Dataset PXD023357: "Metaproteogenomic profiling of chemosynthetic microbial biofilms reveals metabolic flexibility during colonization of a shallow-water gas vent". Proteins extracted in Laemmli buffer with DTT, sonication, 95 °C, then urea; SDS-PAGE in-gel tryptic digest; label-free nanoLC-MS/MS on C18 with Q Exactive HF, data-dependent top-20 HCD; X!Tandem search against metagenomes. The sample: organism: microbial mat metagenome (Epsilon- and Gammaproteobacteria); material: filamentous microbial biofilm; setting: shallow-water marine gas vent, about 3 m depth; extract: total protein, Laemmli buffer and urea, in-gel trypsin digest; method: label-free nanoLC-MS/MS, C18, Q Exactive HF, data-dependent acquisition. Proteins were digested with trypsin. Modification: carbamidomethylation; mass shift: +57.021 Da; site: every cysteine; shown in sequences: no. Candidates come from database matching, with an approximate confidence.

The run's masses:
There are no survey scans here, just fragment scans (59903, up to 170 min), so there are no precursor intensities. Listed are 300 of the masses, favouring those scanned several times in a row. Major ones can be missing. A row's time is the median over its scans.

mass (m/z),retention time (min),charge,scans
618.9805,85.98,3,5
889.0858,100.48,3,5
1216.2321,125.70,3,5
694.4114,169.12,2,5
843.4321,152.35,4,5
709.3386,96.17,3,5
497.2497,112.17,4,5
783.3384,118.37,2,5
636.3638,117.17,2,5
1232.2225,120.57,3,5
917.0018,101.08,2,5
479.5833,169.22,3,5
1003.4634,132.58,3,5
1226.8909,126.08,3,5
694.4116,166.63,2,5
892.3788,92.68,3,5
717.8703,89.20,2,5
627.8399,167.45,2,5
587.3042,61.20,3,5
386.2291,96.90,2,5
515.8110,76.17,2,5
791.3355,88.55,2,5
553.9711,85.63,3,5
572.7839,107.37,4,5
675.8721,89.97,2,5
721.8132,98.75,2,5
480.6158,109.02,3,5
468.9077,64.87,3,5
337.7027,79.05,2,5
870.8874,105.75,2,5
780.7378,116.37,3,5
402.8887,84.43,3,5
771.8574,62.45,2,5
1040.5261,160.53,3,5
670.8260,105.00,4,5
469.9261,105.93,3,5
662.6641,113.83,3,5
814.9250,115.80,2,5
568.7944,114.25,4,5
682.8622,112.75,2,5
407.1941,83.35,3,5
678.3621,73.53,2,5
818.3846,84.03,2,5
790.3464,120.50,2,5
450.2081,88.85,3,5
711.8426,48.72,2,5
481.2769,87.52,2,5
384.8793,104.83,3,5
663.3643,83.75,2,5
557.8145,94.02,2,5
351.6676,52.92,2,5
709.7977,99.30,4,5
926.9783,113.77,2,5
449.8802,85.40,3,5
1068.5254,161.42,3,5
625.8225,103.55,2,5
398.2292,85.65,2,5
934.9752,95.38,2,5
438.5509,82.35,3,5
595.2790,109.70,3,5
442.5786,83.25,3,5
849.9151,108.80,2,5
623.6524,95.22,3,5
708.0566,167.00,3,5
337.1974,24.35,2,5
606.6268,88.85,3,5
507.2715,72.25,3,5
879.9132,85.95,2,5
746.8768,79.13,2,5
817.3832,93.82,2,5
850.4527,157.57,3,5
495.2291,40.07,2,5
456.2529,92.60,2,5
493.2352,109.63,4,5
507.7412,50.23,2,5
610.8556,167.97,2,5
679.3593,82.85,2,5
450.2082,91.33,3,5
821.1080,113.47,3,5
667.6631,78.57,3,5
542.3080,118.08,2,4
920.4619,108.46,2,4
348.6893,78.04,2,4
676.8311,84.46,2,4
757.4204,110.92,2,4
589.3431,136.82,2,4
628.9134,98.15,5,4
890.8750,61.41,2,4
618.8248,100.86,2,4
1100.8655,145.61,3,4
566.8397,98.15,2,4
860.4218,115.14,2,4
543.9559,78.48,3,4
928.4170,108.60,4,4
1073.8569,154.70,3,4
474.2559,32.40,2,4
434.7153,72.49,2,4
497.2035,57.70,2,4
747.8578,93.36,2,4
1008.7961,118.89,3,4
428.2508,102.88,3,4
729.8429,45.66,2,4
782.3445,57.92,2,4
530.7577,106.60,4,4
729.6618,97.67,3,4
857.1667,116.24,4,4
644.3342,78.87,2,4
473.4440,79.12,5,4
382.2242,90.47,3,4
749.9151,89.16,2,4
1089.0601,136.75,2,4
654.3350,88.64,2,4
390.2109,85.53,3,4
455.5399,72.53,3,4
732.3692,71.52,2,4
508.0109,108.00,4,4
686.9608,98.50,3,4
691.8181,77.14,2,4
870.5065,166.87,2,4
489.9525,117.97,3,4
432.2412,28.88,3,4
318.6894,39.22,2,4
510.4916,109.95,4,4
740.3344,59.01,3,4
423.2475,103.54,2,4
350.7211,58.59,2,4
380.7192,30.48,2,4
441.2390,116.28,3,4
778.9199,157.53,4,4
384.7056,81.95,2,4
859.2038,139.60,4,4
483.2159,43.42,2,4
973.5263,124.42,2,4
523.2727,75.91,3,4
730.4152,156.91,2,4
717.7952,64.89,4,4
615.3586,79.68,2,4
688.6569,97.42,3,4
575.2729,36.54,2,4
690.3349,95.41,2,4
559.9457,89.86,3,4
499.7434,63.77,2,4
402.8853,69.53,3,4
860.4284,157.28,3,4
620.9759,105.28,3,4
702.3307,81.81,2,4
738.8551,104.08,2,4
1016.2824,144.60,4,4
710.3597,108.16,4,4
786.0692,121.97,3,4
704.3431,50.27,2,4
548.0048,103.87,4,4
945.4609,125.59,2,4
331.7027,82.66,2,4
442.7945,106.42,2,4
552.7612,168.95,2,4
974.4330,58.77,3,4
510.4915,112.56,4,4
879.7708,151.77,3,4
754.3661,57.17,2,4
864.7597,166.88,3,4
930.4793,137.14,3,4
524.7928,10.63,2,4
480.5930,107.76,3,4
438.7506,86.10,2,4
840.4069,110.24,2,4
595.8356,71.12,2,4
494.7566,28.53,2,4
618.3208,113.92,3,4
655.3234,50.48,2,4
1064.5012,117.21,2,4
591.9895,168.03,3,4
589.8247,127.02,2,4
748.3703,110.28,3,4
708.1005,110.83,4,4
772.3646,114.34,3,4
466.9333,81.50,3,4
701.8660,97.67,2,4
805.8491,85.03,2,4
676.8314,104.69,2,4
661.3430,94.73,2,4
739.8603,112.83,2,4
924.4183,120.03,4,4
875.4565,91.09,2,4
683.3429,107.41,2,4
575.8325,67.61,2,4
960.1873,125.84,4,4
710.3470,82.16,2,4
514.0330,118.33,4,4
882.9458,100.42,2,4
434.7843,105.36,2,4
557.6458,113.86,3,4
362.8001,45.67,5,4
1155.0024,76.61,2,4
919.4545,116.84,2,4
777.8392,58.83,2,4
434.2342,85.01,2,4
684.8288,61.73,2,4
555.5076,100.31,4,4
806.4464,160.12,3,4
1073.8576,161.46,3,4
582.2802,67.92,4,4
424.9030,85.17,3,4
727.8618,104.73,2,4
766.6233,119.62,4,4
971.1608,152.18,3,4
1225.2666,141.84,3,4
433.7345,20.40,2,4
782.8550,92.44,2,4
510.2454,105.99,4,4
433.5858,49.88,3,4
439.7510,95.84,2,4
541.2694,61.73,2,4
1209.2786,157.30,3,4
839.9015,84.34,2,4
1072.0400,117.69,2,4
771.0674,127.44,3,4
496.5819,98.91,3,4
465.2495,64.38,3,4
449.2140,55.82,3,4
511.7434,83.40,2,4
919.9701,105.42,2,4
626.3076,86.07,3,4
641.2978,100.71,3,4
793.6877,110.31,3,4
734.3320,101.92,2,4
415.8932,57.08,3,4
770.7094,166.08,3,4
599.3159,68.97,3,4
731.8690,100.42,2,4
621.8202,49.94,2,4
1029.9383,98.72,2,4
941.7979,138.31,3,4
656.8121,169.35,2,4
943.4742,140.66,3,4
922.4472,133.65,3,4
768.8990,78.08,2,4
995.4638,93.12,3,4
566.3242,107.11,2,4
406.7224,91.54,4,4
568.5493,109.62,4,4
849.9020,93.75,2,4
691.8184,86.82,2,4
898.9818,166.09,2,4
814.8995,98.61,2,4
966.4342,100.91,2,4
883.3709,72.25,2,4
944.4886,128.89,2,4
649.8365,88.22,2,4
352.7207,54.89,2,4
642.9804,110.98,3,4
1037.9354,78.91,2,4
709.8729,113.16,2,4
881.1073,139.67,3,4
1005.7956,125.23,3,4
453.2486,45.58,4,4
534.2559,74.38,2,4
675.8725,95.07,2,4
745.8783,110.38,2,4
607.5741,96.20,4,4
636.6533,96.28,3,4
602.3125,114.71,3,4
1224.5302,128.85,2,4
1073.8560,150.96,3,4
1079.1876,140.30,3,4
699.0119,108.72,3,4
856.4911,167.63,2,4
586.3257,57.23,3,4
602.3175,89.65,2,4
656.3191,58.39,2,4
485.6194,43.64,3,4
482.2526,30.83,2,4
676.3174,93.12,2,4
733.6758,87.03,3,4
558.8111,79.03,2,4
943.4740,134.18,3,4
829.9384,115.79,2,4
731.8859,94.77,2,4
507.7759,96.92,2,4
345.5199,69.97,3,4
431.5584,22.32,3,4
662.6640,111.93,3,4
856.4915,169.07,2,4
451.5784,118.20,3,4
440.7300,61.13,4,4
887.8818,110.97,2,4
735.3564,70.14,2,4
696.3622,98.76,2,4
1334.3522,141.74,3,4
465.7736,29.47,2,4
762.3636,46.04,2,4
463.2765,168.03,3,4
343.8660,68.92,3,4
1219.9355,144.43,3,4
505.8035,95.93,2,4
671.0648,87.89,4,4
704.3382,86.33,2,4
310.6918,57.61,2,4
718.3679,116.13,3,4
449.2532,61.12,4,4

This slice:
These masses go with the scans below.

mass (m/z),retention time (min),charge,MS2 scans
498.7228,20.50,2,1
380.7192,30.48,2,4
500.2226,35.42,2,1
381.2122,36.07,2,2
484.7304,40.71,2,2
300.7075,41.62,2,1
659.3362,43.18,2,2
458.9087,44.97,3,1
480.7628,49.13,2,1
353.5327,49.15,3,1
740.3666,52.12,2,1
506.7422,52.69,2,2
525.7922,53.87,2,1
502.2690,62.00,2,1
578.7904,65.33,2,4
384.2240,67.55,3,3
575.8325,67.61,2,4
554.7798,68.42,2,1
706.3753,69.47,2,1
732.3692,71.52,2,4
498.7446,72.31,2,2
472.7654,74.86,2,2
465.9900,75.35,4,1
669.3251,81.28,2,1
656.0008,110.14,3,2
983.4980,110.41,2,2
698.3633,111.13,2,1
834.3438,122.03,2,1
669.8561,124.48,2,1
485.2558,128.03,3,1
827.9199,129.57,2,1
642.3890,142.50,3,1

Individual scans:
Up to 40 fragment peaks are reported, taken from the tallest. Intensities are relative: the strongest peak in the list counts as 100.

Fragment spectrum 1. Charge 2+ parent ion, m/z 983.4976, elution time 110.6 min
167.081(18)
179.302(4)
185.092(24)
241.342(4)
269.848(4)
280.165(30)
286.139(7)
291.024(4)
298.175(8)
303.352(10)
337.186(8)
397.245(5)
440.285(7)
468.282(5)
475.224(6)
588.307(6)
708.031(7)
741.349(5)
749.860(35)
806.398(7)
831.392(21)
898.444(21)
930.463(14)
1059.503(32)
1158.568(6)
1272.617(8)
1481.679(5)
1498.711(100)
Candidate sequences:
- VAPSLPENVEVNELGENR	secure, 99%
Annotation:
167.081  internal PS-H2O
185.092  internal PS
280.165  internal PSL-H2O
298.175  internal PSL
337.186  b4-H2O
440.285  a5
468.282  b5
475.224  y4
588.307  y5
741.349  y13-NH3++
749.860  y13++
806.398  y14++
831.392  y7
898.444  y16++
930.463  y8
1059.503  y9
1158.568  y10
1272.617  y11
1481.679  y13-NH3
1498.711  y13

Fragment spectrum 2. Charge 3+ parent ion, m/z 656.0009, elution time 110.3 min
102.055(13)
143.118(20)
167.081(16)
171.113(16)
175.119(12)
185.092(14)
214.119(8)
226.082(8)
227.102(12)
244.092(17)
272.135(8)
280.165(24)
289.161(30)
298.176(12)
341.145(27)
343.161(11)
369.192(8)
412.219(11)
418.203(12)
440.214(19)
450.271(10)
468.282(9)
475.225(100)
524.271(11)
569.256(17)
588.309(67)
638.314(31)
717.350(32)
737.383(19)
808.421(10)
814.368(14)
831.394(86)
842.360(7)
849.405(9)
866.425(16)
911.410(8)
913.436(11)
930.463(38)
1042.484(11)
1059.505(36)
Same neutral mass as scan 1, at another charge and at about the same time. Shared peaks include that scan's b5, y4, y5, y7, y8 and y9.
Candidate sequences:
- VAPSLPENVEVNELGENR	secure, 99%
Annotation:
102.055  imm E
143.118  a2
167.081  internal PS-H2O
171.113  b2
175.119  y1
185.092  internal PS
214.119  internal NV
226.082  internal EN-H2O
227.102  internal PE
244.092  internal EN
272.135  y2-NH3
280.165  internal PSL-H2O
289.161  y2
298.176  internal PSL
341.145  internal PEN
343.161  internal ENV
418.203  y3
440.214  internal PENV
450.271  b5-H2O
468.282  b5
475.225  y4
524.271  internal PSLPE
569.256  internal PENVE
588.309  y5
638.314  internal PSLPEN
717.350  y6
808.421  b8
814.368  y7-NH3
831.394  y7
913.436  y8-NH3
930.463  y8
1042.484  y9-NH3
1059.505  y9

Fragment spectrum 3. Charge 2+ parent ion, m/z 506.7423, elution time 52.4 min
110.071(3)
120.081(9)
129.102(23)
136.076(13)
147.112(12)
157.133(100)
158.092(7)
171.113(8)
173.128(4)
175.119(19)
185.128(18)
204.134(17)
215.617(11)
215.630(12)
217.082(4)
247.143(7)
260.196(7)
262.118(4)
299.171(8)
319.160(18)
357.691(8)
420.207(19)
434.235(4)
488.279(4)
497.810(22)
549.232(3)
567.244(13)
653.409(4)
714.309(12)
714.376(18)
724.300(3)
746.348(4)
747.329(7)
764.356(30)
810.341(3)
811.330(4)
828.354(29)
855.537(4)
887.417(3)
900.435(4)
Candidate sequences:
- AINFM(+15.99)TN(+0.98)GK	secure, 99%
Annotation:
120.081  imm F
129.102  y1-H2O
147.112  y1
157.133  a2
185.128  b2
204.134  y2
217.082  internal TN(+0.98)
262.118  internal NF
299.171  b3
319.160  y3
420.207  y4
549.232  y5-H2O
567.244  y5
714.309  y6
764.356  y7-CH4SO
810.341  y7-H2O
811.330  y7-NH3
828.354  y7

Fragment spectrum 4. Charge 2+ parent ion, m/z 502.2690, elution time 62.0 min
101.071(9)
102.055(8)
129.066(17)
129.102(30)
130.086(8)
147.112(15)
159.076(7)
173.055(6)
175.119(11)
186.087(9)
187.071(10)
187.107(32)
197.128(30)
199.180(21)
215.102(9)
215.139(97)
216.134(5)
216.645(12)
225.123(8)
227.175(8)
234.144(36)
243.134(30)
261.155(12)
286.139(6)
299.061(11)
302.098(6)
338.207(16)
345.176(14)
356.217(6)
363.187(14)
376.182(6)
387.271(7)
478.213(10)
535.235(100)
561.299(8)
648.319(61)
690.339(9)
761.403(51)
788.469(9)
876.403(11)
Candidate sequences:
- EILLGDESK	secure, 99%
Annotation:
102.055  a1
129.102  y1-H2O
130.086  y1-NH3
147.112  y1
173.055  internal GD
199.180  internal IL-CO
215.139  a2
216.134  y2-H2O
225.123  b2-H2O
227.175  internal IL
234.144  y2
243.134  b2
286.139  internal LGD
302.098  internal GDE
338.207  b3-H2O
345.176  y3-H2O
356.217  b3
363.187  y3
478.213  y4
535.235  y5
648.319  y6
761.403  y7

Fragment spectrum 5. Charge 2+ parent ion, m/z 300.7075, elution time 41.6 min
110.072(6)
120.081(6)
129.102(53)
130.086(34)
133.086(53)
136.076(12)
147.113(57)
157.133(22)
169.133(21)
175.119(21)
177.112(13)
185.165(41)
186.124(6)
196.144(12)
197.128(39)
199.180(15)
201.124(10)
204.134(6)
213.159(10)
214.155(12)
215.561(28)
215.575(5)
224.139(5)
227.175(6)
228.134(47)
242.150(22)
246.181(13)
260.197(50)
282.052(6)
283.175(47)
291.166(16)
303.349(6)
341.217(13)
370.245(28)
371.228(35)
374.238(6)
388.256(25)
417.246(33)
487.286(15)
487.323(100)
Candidate sequences: not identified

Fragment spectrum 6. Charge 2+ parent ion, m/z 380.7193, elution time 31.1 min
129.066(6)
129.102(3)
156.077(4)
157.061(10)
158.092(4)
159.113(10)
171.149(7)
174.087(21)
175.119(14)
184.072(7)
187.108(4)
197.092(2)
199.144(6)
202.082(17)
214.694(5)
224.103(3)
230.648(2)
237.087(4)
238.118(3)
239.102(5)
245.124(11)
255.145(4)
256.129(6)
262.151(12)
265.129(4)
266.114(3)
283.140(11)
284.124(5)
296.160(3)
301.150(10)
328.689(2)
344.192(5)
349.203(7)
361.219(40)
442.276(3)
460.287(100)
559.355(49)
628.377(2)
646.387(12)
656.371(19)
Candidate sequences:
- NSVVVSR	secure, 98%
Annotation:
158.092  y1-NH3
159.113  internal SV-CO
171.149  internal VV-CO
174.087  a2
175.119  y1
184.072  b2-H2O
187.108  internal SV
199.144  internal VV
202.082  b2
230.648  y4++
245.124  y2-NH3
262.151  y2
283.140  b3-H2O
284.124  b3-NH3
301.150  b3
344.192  y3-NH3
361.219  y3
442.276  y4-H2O
460.287  y4
559.355  y5
628.377  y6-H2O
646.387  y6

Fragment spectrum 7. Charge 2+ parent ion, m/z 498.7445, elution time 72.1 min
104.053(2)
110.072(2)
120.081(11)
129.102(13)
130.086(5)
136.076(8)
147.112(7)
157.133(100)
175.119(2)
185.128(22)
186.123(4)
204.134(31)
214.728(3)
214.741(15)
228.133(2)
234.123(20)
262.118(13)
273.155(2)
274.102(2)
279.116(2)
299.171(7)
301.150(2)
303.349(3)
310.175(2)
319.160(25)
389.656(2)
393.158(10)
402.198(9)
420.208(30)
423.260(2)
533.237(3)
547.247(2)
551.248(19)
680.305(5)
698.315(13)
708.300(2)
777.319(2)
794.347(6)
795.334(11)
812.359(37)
Relative to scan 3, this peptide measures about 16.00 Da lighter. The peaks in common include that scan's b2, b3, y1, y2, y3 and y4. Shifted by that mass: that scan's y5 to 551.248, y6 to 698.315, y7 to 812.359.
Candidate sequences:
- AINFMTN(+0.98)GK	secure, 99%
Annotation:
104.053  imm M
120.081  imm F
129.102  y1-H2O
130.086  y1-NH3
147.112  y1
157.133  a2
185.128  b2
186.123  y2-H2O
204.134  y2
228.133  internal IN
234.123  internal NF-CO
262.118  internal NF
274.102  internal TN(+0.98)G
279.116  internal FM
299.171  b3
301.150  y3-H2O
319.160  y3
393.158  internal NFM
402.198  y4-H2O
420.208  y4
533.237  y5-H2O
551.248  y5
680.305  y6-H2O
698.315  y6
794.347  y7-H2O
795.334  y7-NH3
812.359  y7

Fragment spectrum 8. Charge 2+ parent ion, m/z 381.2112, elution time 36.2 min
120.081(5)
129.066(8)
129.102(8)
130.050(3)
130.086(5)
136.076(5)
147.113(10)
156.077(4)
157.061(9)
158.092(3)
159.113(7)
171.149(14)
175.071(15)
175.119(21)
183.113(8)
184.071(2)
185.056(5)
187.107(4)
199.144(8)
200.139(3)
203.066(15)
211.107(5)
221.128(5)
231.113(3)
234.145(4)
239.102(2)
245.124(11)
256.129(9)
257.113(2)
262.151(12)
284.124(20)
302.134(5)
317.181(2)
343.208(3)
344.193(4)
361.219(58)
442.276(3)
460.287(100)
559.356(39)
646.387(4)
Against scan 6, the neutral mass is about 0.98 Da heavier. Shared peaks include that scan's y1, y2, y3, y4, y5 and y6. Shifted by that mass: that scan's b2 to 203.066, b3 to 302.134.
Candidate sequences:
- N(+0.98)SVVVSR	secure, 99%
Annotation:
158.092  y1-NH3
159.113  internal SV-CO
171.149  internal VV-CO
175.071  a2
175.119  y1
185.056  b2-H2O
187.107  internal SV
199.144  internal VV
203.066  b2
245.124  y2-NH3
262.151  y2
284.124  b3-H2O
302.134  b3
343.208  y3-H2O
344.193  y3-NH3
361.219  y3
442.276  y4-H2O
460.287  y4
559.356  y5
646.387  y6

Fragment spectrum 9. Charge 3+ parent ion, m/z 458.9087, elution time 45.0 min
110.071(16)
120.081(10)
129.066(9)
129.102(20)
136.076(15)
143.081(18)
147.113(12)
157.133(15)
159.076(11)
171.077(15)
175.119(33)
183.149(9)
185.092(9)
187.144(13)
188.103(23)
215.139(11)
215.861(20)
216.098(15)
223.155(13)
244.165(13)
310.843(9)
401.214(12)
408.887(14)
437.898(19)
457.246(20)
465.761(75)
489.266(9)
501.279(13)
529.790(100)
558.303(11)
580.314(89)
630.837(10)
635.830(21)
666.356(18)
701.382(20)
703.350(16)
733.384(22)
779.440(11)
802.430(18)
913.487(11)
Candidate sequences:
- NTTGAPIYRPER	secure, 99%
Annotation:
129.066  internal GA
136.076  imm Y
159.076  internal TG
175.119  y1
188.103  a2
216.098  b2
401.214  y3
457.246  y7-NH3++
465.761  y7++
501.279  y8++
529.790  y9++
580.314  y10++
630.837  y11++
703.350  y5-NH3
913.487  y7-NH3

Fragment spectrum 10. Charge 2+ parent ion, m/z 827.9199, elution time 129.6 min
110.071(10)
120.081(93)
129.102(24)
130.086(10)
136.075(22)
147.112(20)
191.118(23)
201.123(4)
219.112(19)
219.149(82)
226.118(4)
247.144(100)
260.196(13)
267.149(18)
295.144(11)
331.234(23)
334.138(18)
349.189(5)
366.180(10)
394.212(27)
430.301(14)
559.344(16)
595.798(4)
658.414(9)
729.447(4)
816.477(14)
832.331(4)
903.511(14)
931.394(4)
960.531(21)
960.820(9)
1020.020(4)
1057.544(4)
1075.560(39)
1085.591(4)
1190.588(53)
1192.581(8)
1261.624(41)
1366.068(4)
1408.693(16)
Candidate sequences:
- VFFADN(+0.98)GSSAVEVALK	secure, 99%
Annotation:
120.081  imm F
129.102  y1-H2O
130.086  y1-NH3
147.112  y1
191.118  internal FA-CO
219.112  internal FA
219.149  a2
247.144  b2
260.196  y2
267.149  internal FF-CO
295.144  internal FF
331.234  y3
334.138  internal FAD
366.180  internal FFA
394.212  b3
430.301  y4
559.344  y5
595.798  y12++
658.414  y6
729.447  y7
816.477  y8
903.511  y9
960.531  y10
1057.544  y11-H2O
1075.560  y11
1190.588  y12
1261.624  y13
1408.693  y14

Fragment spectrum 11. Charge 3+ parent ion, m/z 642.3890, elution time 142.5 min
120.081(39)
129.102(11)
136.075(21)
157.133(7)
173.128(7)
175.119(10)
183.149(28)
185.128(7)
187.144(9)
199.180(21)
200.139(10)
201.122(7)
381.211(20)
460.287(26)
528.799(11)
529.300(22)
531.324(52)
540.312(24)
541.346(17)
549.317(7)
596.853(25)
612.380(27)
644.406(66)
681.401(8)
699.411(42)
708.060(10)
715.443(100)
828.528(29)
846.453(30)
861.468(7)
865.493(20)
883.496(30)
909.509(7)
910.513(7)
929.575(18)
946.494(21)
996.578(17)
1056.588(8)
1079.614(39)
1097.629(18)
Candidate sequences:
- RIQTLSPSLTIAIATLAR	secure, 99%
Annotation:
157.133  internal IA-CO
173.128  internal LS-CO
175.119  y1
185.128  internal IA
201.122  internal LS
460.287  y4
531.324  y5
540.312  b10-H2O++
549.317  b10++
596.853  b11-H2O++
612.380  b5
644.406  y6
681.401  b6-H2O
699.411  b6
715.443  y7
828.528  y8
865.493  b8-H2O
883.496  b8
929.575  y9
996.578  b9
1079.614  b10-H2O
1097.629  b10

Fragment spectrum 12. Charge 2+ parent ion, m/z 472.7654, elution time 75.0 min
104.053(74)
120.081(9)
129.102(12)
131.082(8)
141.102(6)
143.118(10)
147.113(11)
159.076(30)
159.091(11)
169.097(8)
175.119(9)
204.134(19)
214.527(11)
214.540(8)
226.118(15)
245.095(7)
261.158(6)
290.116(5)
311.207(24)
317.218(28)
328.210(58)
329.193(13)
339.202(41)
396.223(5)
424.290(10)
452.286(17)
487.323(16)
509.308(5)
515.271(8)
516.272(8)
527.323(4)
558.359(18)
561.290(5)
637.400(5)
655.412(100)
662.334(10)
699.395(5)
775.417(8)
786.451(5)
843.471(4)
Candidate sequences:
- TGMPAGIIGK	secure, 99%
Annotation:
104.053  imm M
129.102  y1-H2O
131.082  a2
141.102  internal PA-CO
147.113  y1
159.076  b2
169.097  internal PA
204.134  y2
226.118  internal PAG
290.116  b3
317.218  y3
328.210  y7++
339.202  internal PAGI
452.286  internal PAGII
487.323  y5
509.308  internal PAGIIG
558.359  y6
655.412  y7
786.451  y8
843.471  y9

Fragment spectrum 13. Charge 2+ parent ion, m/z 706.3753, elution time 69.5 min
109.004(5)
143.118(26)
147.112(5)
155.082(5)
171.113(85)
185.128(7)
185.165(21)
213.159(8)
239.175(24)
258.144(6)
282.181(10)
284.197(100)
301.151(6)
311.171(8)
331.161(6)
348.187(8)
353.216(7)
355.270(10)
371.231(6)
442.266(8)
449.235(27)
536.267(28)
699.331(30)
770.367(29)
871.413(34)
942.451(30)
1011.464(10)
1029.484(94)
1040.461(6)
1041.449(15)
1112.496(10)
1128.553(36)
Candidate sequences:
- VALVSATAYSTNSK	secure, 99%
Annotation:
143.118  a2
147.112  y1
171.113  b2
185.128  internal AL
185.165  internal LV-CO
213.159  internal LV
258.144  internal VSA
284.197  b3
331.161  y3-NH3
348.187  y3
371.231  internal ALVS
449.235  y4
536.267  y5
699.331  y6
770.367  y7
871.413  y8
942.451  y9
1011.464  y10-H2O
1029.484  y10
1128.553  y11

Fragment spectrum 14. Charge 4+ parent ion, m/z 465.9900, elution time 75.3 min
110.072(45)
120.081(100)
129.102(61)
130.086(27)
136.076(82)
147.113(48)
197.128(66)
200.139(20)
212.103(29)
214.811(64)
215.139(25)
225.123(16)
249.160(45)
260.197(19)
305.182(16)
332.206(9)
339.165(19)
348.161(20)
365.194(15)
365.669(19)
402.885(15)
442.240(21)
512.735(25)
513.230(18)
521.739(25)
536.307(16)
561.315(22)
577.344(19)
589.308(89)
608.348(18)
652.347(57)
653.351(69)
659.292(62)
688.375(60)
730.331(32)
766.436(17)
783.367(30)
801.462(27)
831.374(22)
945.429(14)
Candidate sequences:
- ELNIHVLPNTAGCHSAK	secure, 99%
Annotation:
110.072  imm H
129.102  y1-H2O
130.086  y1-NH3
147.113  y1
200.139  y2-H2O
212.103  internal PN
215.139  a2
225.123  b2-H2O
305.182  y3
339.165  b3-H2O
348.161  y10+++
365.194  internal NIH
365.669  y7++
442.240  y4
512.735  y10-H2O++
513.230  y10-NH3++
521.739  y10++
589.308  b5-H2O
659.292  y6
688.375  b6-H2O
730.331  y7
801.462  b7-H2O
831.374  y8

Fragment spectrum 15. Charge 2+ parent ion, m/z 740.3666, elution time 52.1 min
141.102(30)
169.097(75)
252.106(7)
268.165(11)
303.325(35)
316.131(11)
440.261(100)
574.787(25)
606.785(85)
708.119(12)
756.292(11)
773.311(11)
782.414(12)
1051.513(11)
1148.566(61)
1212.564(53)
Candidate sequences:
- APVPAM(+15.99)DNEVPPAR	probable, 90%
Annotation:
141.102  a2
169.097  b2
268.165  b3
316.131  internal PAM(+15.99)
440.261  y4
574.787  y11-CH4SO++
606.785  y11++
782.414  y7
1051.513  y10-CH4SO
1148.566  y11-CH4SO
1212.564  y11

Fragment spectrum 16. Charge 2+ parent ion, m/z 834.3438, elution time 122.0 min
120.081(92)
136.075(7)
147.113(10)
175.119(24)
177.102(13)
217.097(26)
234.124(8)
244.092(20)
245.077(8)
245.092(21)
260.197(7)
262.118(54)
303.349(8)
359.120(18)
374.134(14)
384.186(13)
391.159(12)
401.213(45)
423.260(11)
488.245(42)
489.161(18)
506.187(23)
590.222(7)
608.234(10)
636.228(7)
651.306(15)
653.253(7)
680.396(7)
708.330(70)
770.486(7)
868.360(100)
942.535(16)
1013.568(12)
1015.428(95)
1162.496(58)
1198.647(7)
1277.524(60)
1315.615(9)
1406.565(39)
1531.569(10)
Candidate sequences:
- FNEDFFCGYSPER	secure, 99%
Annotation:
120.081  imm F
136.075  imm Y
175.119  y1
234.124  a2
244.092  internal NE
245.077  internal ED
245.092  b2-NH3
262.118  b2
359.120  internal NED
374.134  b3-NH3
384.186  y3-NH3
391.159  b3
401.213  y3
488.245  y4
489.161  b4-NH3
506.187  b4
636.228  b5-NH3
651.306  y5
653.253  b5
708.330  y6
868.360  y7
1015.428  y8
1162.496  y9
1277.524  y10
1406.565  y11

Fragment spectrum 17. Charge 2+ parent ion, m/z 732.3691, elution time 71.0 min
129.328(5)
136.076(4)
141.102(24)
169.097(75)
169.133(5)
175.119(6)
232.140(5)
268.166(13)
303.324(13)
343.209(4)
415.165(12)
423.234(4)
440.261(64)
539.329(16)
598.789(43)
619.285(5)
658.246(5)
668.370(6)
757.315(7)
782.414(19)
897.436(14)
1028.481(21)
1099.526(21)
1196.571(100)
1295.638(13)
Relative to scan 15, the neutral mass is about 15.99 Da lighter. The peaks in common include scan 15's b2, b3, y4 and y7. Moved by the same mass, divided by the ion's charge: that scan's y11 to 1196.571, y11++ to 598.789.
Candidate sequences:
- APVPAMDNEVPPAR	secure, 99%
Annotation:
141.102  a2
169.097  b2
175.119  y1
268.166  b3
343.209  y3
415.165  internal PAMD
423.234  y4-NH3
440.261  y4
539.329  y5
598.789  y11++
658.246  internal PAMDNE
668.370  y6
782.414  y7
897.436  y8
1028.481  y9
1099.526  y10
1196.571  y11
1295.638  y12

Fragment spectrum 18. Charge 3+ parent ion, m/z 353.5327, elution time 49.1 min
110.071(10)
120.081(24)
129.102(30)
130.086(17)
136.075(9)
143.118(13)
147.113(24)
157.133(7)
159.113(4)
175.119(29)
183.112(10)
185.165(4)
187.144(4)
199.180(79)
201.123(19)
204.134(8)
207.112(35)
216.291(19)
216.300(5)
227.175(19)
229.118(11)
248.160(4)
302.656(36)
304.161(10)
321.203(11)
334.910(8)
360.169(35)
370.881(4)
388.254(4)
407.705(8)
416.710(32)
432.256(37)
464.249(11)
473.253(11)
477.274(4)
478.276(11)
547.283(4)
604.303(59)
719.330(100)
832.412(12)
Candidate sequences:
- LLLDGDKER	secure, 99%
Annotation:
175.119  y1
199.180  a2
201.123  internal LD-CO
227.175  b2
229.118  internal LD
302.656  y5++
304.161  y2
360.169  y6++
407.705  y7-H2O++
416.710  y7++
432.256  y3
464.249  y8-H2O++
473.253  y8++
547.283  y4
604.303  y5
719.330  y6
832.412  y7

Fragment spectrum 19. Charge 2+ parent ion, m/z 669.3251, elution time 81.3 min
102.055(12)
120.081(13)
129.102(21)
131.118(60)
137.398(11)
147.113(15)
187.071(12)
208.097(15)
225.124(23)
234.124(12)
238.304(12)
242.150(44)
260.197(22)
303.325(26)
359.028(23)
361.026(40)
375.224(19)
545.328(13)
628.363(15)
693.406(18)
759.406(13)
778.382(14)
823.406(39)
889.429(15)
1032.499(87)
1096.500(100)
Candidate sequences:
- LQSGEMM(+15.99)GLDLK	favoured, 65%
- LQSGEM(+15.99)MGLDLK	outside chance, 35%
Annotation, taking the likeliest candidate:
102.055  imm E
129.102  y1-H2O
147.113  y1
225.124  b2-NH3
242.150  b2
260.197  y2
375.224  y3
545.328  y5
628.363  y6-CH4SO
759.406  y7-CH4SO
823.406  y7
1032.499  y10-CH4SO
1096.500  y10

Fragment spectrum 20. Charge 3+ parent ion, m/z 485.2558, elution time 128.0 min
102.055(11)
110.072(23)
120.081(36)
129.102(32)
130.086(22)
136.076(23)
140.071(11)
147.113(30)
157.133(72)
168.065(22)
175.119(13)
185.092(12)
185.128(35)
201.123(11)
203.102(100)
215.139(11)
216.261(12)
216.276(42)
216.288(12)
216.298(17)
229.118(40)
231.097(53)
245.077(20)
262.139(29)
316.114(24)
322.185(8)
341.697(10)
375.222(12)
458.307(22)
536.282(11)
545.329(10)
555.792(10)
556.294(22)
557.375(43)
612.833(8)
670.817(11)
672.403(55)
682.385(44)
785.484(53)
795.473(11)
Candidate sequences:
- TEIDEAIHAVLDK	secure, 99%
Annotation:
102.055  imm E
110.072  imm H
129.102  y1-H2O
130.086  y1-NH3
147.113  y1
203.102  a2
231.097  b2
262.139  y2
316.114  internal DEA
322.185  internal AIH
341.697  y6++
375.222  y3
545.329  y5
555.792  y10++
682.385  y6
795.473  y7

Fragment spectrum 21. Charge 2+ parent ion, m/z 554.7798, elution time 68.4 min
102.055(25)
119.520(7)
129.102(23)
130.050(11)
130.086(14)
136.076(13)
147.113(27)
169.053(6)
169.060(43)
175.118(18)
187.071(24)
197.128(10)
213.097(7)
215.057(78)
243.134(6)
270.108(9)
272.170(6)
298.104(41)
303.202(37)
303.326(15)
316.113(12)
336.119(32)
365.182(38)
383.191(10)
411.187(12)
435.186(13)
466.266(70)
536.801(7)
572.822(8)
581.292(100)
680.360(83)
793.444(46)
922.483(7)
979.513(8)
Candidate sequences:
- EGELVDYGVK	secure, 99%
Annotation:
102.055  a1
129.102  y1-H2O
130.086  y1-NH3
136.076  imm Y
147.113  y1
169.060  b2-H2O
187.071  b2
243.134  internal EL
298.104  b3-H2O
303.202  y3
316.113  b3
336.119  internal DYG
411.187  b4-H2O
435.186  internal VDYG
466.266  y4
581.292  y5
680.360  y6
793.444  y7
922.483  y8
979.513  y9

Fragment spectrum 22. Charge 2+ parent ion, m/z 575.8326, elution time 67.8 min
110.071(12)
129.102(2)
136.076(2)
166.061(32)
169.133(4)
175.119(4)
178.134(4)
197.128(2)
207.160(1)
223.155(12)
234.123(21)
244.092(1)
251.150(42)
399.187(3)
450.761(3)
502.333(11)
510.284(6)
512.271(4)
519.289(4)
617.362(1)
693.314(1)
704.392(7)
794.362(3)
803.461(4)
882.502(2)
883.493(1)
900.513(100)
Candidate sequences:
- IHPVSDIITR	secure, 99%
Annotation:
110.071  imm H
169.133  internal PV-CO
175.119  y1
197.128  internal PV
223.155  a2
251.150  b2
399.187  internal PVSD
450.761  y8++
502.333  y4
510.284  y9-H2O++
512.271  internal PVSDI
519.289  y9++
617.362  y5
704.392  y6
803.461  y7
882.502  y8-H2O
883.493  y8-NH3
900.513  y8

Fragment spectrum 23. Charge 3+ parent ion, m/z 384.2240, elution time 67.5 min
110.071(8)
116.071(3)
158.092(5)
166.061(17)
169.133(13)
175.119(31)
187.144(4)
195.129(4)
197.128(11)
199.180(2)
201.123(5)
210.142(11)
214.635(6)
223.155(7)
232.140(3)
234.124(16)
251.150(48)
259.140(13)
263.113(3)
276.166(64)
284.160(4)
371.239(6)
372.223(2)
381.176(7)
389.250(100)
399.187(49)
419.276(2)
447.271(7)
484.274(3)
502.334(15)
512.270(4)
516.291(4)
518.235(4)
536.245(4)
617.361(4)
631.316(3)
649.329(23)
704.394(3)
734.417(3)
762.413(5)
The same neutral mass as scan 22, at another charge and at about the same time. Shared peaks include scan 22's b2, y1, y4, y5 and y6.
Candidate sequences:
- IHPVSDIITR	secure, 99%
Annotation:
110.071  imm H
158.092  y1-NH3
169.133  internal PV-CO
175.119  y1
195.129  y3++
197.128  internal PV
223.155  a2
251.150  b2
259.140  y2-NH3
276.166  y2
284.160  internal PVS
371.239  y3-H2O
372.223  y3-NH3
389.250  y3
399.187  internal PVSD
419.276  a4
447.271  b4
502.334  y4
512.270  internal PVSDI
516.291  b5-H2O
617.361  y5
631.316  b6-H2O
649.329  b6
704.394  y6
734.417  a7
762.413  b7

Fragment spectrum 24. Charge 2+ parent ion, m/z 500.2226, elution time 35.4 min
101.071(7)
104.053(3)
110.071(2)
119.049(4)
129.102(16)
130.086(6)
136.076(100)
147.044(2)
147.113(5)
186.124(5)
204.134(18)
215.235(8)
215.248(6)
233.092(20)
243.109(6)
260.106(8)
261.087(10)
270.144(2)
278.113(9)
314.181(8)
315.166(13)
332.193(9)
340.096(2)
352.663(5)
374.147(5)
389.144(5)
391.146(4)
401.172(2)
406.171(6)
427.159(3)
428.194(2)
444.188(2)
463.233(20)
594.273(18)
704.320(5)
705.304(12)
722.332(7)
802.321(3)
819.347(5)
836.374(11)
Candidate sequences:
- YNQMMQGK	secure, 99%
Annotation:
101.071  imm Q
104.053  imm M
129.102  y1-H2O
130.086  y1-NH3
136.076  imm Y
147.113  y1
186.124  y2-H2O
204.134  y2
243.109  internal NQ
260.106  b2-H2O
261.087  b2-NH3
278.113  b2
314.181  y3-H2O
315.166  y3-NH3
332.193  y3
374.147  internal NQM
389.144  b3-NH3
391.146  internal QMM
406.171  b3
463.233  y4
594.273  y5
705.304  y6-NH3
722.332  y6
819.347  y7-NH3
836.374  y7

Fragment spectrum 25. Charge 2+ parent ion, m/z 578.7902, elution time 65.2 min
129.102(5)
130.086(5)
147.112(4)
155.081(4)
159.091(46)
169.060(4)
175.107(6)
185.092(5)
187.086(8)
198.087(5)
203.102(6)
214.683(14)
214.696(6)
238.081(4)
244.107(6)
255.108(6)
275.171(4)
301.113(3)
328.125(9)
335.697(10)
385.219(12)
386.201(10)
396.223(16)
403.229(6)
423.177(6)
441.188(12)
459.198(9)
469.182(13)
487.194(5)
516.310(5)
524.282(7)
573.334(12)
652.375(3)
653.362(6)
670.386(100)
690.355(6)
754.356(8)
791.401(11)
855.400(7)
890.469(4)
Candidate sequences:
- EGGGWPGIQQK	secure, 99%
Annotation:
129.102  y1-H2O
130.086  y1-NH3
147.112  y1
155.081  internal PG
159.091  imm W
169.060  b2-H2O
244.107  internal GW
275.171  y2
301.113  b4
335.697  y6++
385.219  y3-H2O
386.201  y3-NH3
396.223  internal PGIQ
403.229  y3
459.198  a5
469.182  b5-H2O
487.194  b5
516.310  y4
524.282  internal PGIQQ
573.334  y5
653.362  y6-NH3
670.386  y6
754.356  b8

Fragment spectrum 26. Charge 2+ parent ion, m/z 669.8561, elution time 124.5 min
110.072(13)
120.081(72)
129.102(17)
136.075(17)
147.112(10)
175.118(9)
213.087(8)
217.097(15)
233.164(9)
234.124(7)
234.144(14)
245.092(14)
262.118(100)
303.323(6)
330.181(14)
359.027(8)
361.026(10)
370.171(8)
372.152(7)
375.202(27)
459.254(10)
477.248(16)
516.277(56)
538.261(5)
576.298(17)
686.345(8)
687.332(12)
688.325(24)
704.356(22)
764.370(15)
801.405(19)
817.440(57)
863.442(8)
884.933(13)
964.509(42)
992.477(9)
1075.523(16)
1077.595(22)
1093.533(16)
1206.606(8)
Candidate sequences:
- FNLFIQNEVSK	secure, 99%
Annotation:
120.081  imm F
129.102  y1-H2O
147.112  y1
234.124  a2
234.144  y2
245.092  b2-NH3
262.118  b2
372.152  internal QNE
375.202  b3
576.298  y5
686.345  y6-H2O
687.332  y6-NH3
704.356  y6
817.440  y7
964.509  y8
1077.595  y9

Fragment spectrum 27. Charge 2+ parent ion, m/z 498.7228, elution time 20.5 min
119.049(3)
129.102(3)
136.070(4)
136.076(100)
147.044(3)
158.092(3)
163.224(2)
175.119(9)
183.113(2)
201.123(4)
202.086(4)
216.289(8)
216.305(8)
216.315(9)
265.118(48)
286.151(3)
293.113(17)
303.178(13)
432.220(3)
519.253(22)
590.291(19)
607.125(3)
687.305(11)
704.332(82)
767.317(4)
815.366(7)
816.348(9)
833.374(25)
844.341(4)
Candidate sequences:
- YENASEQR	secure, 99%
Annotation:
136.076  imm Y
158.092  y1-NH3
175.119  y1
265.118  a2
286.151  y2-NH3
293.113  b2
303.178  y2
432.220  y3
519.253  y4
590.291  y5
687.305  y6-NH3
704.332  y6
815.366  y7-H2O
816.348  y7-NH3
833.374  y7

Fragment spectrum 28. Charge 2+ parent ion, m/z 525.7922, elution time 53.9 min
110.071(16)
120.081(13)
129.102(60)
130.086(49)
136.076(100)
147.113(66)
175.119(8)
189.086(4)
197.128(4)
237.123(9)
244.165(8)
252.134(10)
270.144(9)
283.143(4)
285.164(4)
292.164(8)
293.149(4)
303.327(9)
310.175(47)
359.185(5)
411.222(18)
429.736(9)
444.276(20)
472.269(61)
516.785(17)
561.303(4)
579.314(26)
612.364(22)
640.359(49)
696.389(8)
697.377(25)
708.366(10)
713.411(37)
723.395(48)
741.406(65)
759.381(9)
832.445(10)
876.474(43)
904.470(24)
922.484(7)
Candidate sequences:
- RMAIPATYK	secure, 99%
Annotation:
129.102  y1-H2O
130.086  y1-NH3
136.076  imm Y
147.113  y1
252.134  internal PAT-H2O
270.144  internal PAT
285.164  b5++
292.164  y2-H2O
293.149  y2-NH3
310.175  y2
359.185  b3
411.222  y3
444.276  a4
472.269  b4
516.785  precursor-H2O++
561.303  y5-H2O
579.314  y5
612.364  a6
640.359  b6
713.411  a7
723.395  b7-H2O
741.406  b7
876.474  a8
904.470  b8

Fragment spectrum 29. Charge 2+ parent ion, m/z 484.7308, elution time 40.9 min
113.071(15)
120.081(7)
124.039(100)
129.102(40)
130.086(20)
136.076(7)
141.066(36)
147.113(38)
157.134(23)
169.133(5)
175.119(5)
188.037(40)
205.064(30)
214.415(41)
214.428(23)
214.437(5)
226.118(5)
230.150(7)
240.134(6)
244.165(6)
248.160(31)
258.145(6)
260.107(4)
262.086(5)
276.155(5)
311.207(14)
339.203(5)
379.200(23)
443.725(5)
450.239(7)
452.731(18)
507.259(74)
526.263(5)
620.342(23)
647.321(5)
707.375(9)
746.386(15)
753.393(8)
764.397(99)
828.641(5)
Candidate sequences:
- GM(+15.99)GSIGAMTK	secure, 99%
Annotation:
129.102  y1-H2O
130.086  y1-NH3
141.066  b2-CH4SO
147.113  y1
205.064  b2
230.150  y2-H2O
240.134  internal GSI-H2O
248.160  y2
258.145  internal GSI
260.107  internal GAM
262.086  b3
379.200  y3
450.239  y4
452.731  precursor-CH4SO++
507.259  y5
526.263  b7-CH4SO
620.342  y6
707.375  y7
746.386  y8-H2O
764.397  y8

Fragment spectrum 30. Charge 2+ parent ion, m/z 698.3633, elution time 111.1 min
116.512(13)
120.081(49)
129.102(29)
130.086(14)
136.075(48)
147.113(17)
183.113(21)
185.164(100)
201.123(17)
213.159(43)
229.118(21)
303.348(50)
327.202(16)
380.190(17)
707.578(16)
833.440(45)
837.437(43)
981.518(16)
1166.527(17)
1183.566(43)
Candidate sequences: none found

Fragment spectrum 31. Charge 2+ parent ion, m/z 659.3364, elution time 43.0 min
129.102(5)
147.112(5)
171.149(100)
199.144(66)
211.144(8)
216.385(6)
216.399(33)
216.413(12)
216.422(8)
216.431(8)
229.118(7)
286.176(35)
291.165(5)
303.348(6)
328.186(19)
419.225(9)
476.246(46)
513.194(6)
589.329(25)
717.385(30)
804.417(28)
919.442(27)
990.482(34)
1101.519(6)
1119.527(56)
Candidate sequences:
- VVEADSGAIGGAGSK	secure, 99%
Annotation:
129.102  y1-H2O
147.112  y1
171.149  a2
199.144  b2
229.118  internal VE
291.165  y3
328.186  b3
419.225  y5
476.246  y6
589.329  y7
717.385  y9
804.417  y10
919.442  y11
990.482  y12
1101.519  y13-H2O
1119.527  y13

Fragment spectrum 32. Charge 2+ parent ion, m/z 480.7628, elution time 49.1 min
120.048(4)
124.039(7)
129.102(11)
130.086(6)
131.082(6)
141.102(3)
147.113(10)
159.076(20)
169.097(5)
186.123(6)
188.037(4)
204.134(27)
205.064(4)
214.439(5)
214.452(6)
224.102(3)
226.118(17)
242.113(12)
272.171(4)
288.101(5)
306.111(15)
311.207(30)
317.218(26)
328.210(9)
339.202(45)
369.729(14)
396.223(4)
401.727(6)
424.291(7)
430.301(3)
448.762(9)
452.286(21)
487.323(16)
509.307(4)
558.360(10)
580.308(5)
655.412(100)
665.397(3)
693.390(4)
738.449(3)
Relative to scan 12, the neutral mass is about 15.99 Da heavier. The peaks in common include that scan's b2, y1, y2, y3, y5, y6, y7 and y7++. Shifted by that mass: scan 12's b3 to 306.111.
Candidate sequences:
- TGM(+15.99)PAGIIGK	secure, 99%
Annotation:
129.102  y1-H2O
130.086  y1-NH3
131.082  a2
141.102  internal PA-CO
147.113  y1
159.076  b2
169.097  internal PA
186.123  y2-H2O
204.134  y2
205.064  internal GM(+15.99)
226.118  internal PAG
242.113  b3-CH4SO
288.101  b3-H2O
306.111  b3
317.218  y3
328.210  y7++
339.202  internal PAGI
369.729  y8-CH4SO++
401.727  y8++
430.301  y4
448.762  precursor-CH4SO++
452.286  internal PAGII
487.323  y5
509.307  internal PAGIIG
558.360  y6
580.308  b7-CH4SO
655.412  y7
693.390  b8-CH4SO
738.449  y8-CH4SO

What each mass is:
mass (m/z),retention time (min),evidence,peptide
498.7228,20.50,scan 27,YENASEQR
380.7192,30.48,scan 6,NSVVVSR
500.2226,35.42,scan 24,YNQMMQGK
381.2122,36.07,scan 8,N(+0.98)SVVVSR
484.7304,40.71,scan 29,GM(+15.99)GSIGAMTK
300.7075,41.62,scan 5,unknown
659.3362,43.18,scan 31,VVEADSGAIGGAGSK
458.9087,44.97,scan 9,NTTGAPIYRPER
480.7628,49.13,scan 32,TGM(+15.99)PAGIIGK
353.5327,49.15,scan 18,LLLDGDKER
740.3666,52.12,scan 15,APVPAM(+15.99)DNEVPPAR
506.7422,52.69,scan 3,AINFM(+15.99)TN(+0.98)GK
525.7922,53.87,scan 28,RMAIPATYK
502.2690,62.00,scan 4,EILLGDESK
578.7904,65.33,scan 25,EGGGWPGIQQK
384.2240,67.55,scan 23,IHPVSDIITR
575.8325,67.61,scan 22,IHPVSDIITR
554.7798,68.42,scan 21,EGELVDYGVK
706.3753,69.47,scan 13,VALVSATAYSTNSK
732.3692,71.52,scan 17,APVPAMDNEVPPAR
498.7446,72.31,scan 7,AINFMTN(+0.98)GK
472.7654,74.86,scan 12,TGMPAGIIGK
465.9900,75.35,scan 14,ELNIHVLPNTAGCHSAK
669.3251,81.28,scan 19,LQSGEMM(+15.99)GLDLK (site uncertain)
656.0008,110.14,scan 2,VAPSLPENVEVNELGENR
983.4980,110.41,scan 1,VAPSLPENVEVNELGENR
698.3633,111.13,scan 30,unknown
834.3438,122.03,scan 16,FNEDFFCGYSPER
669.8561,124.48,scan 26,FNLFIQNEVSK
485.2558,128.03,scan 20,TEIDEAIHAVLDK
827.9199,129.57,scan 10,VFFADN(+0.98)GSSAVEVALK
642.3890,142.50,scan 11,RIQTLSPSLTIAIATLAR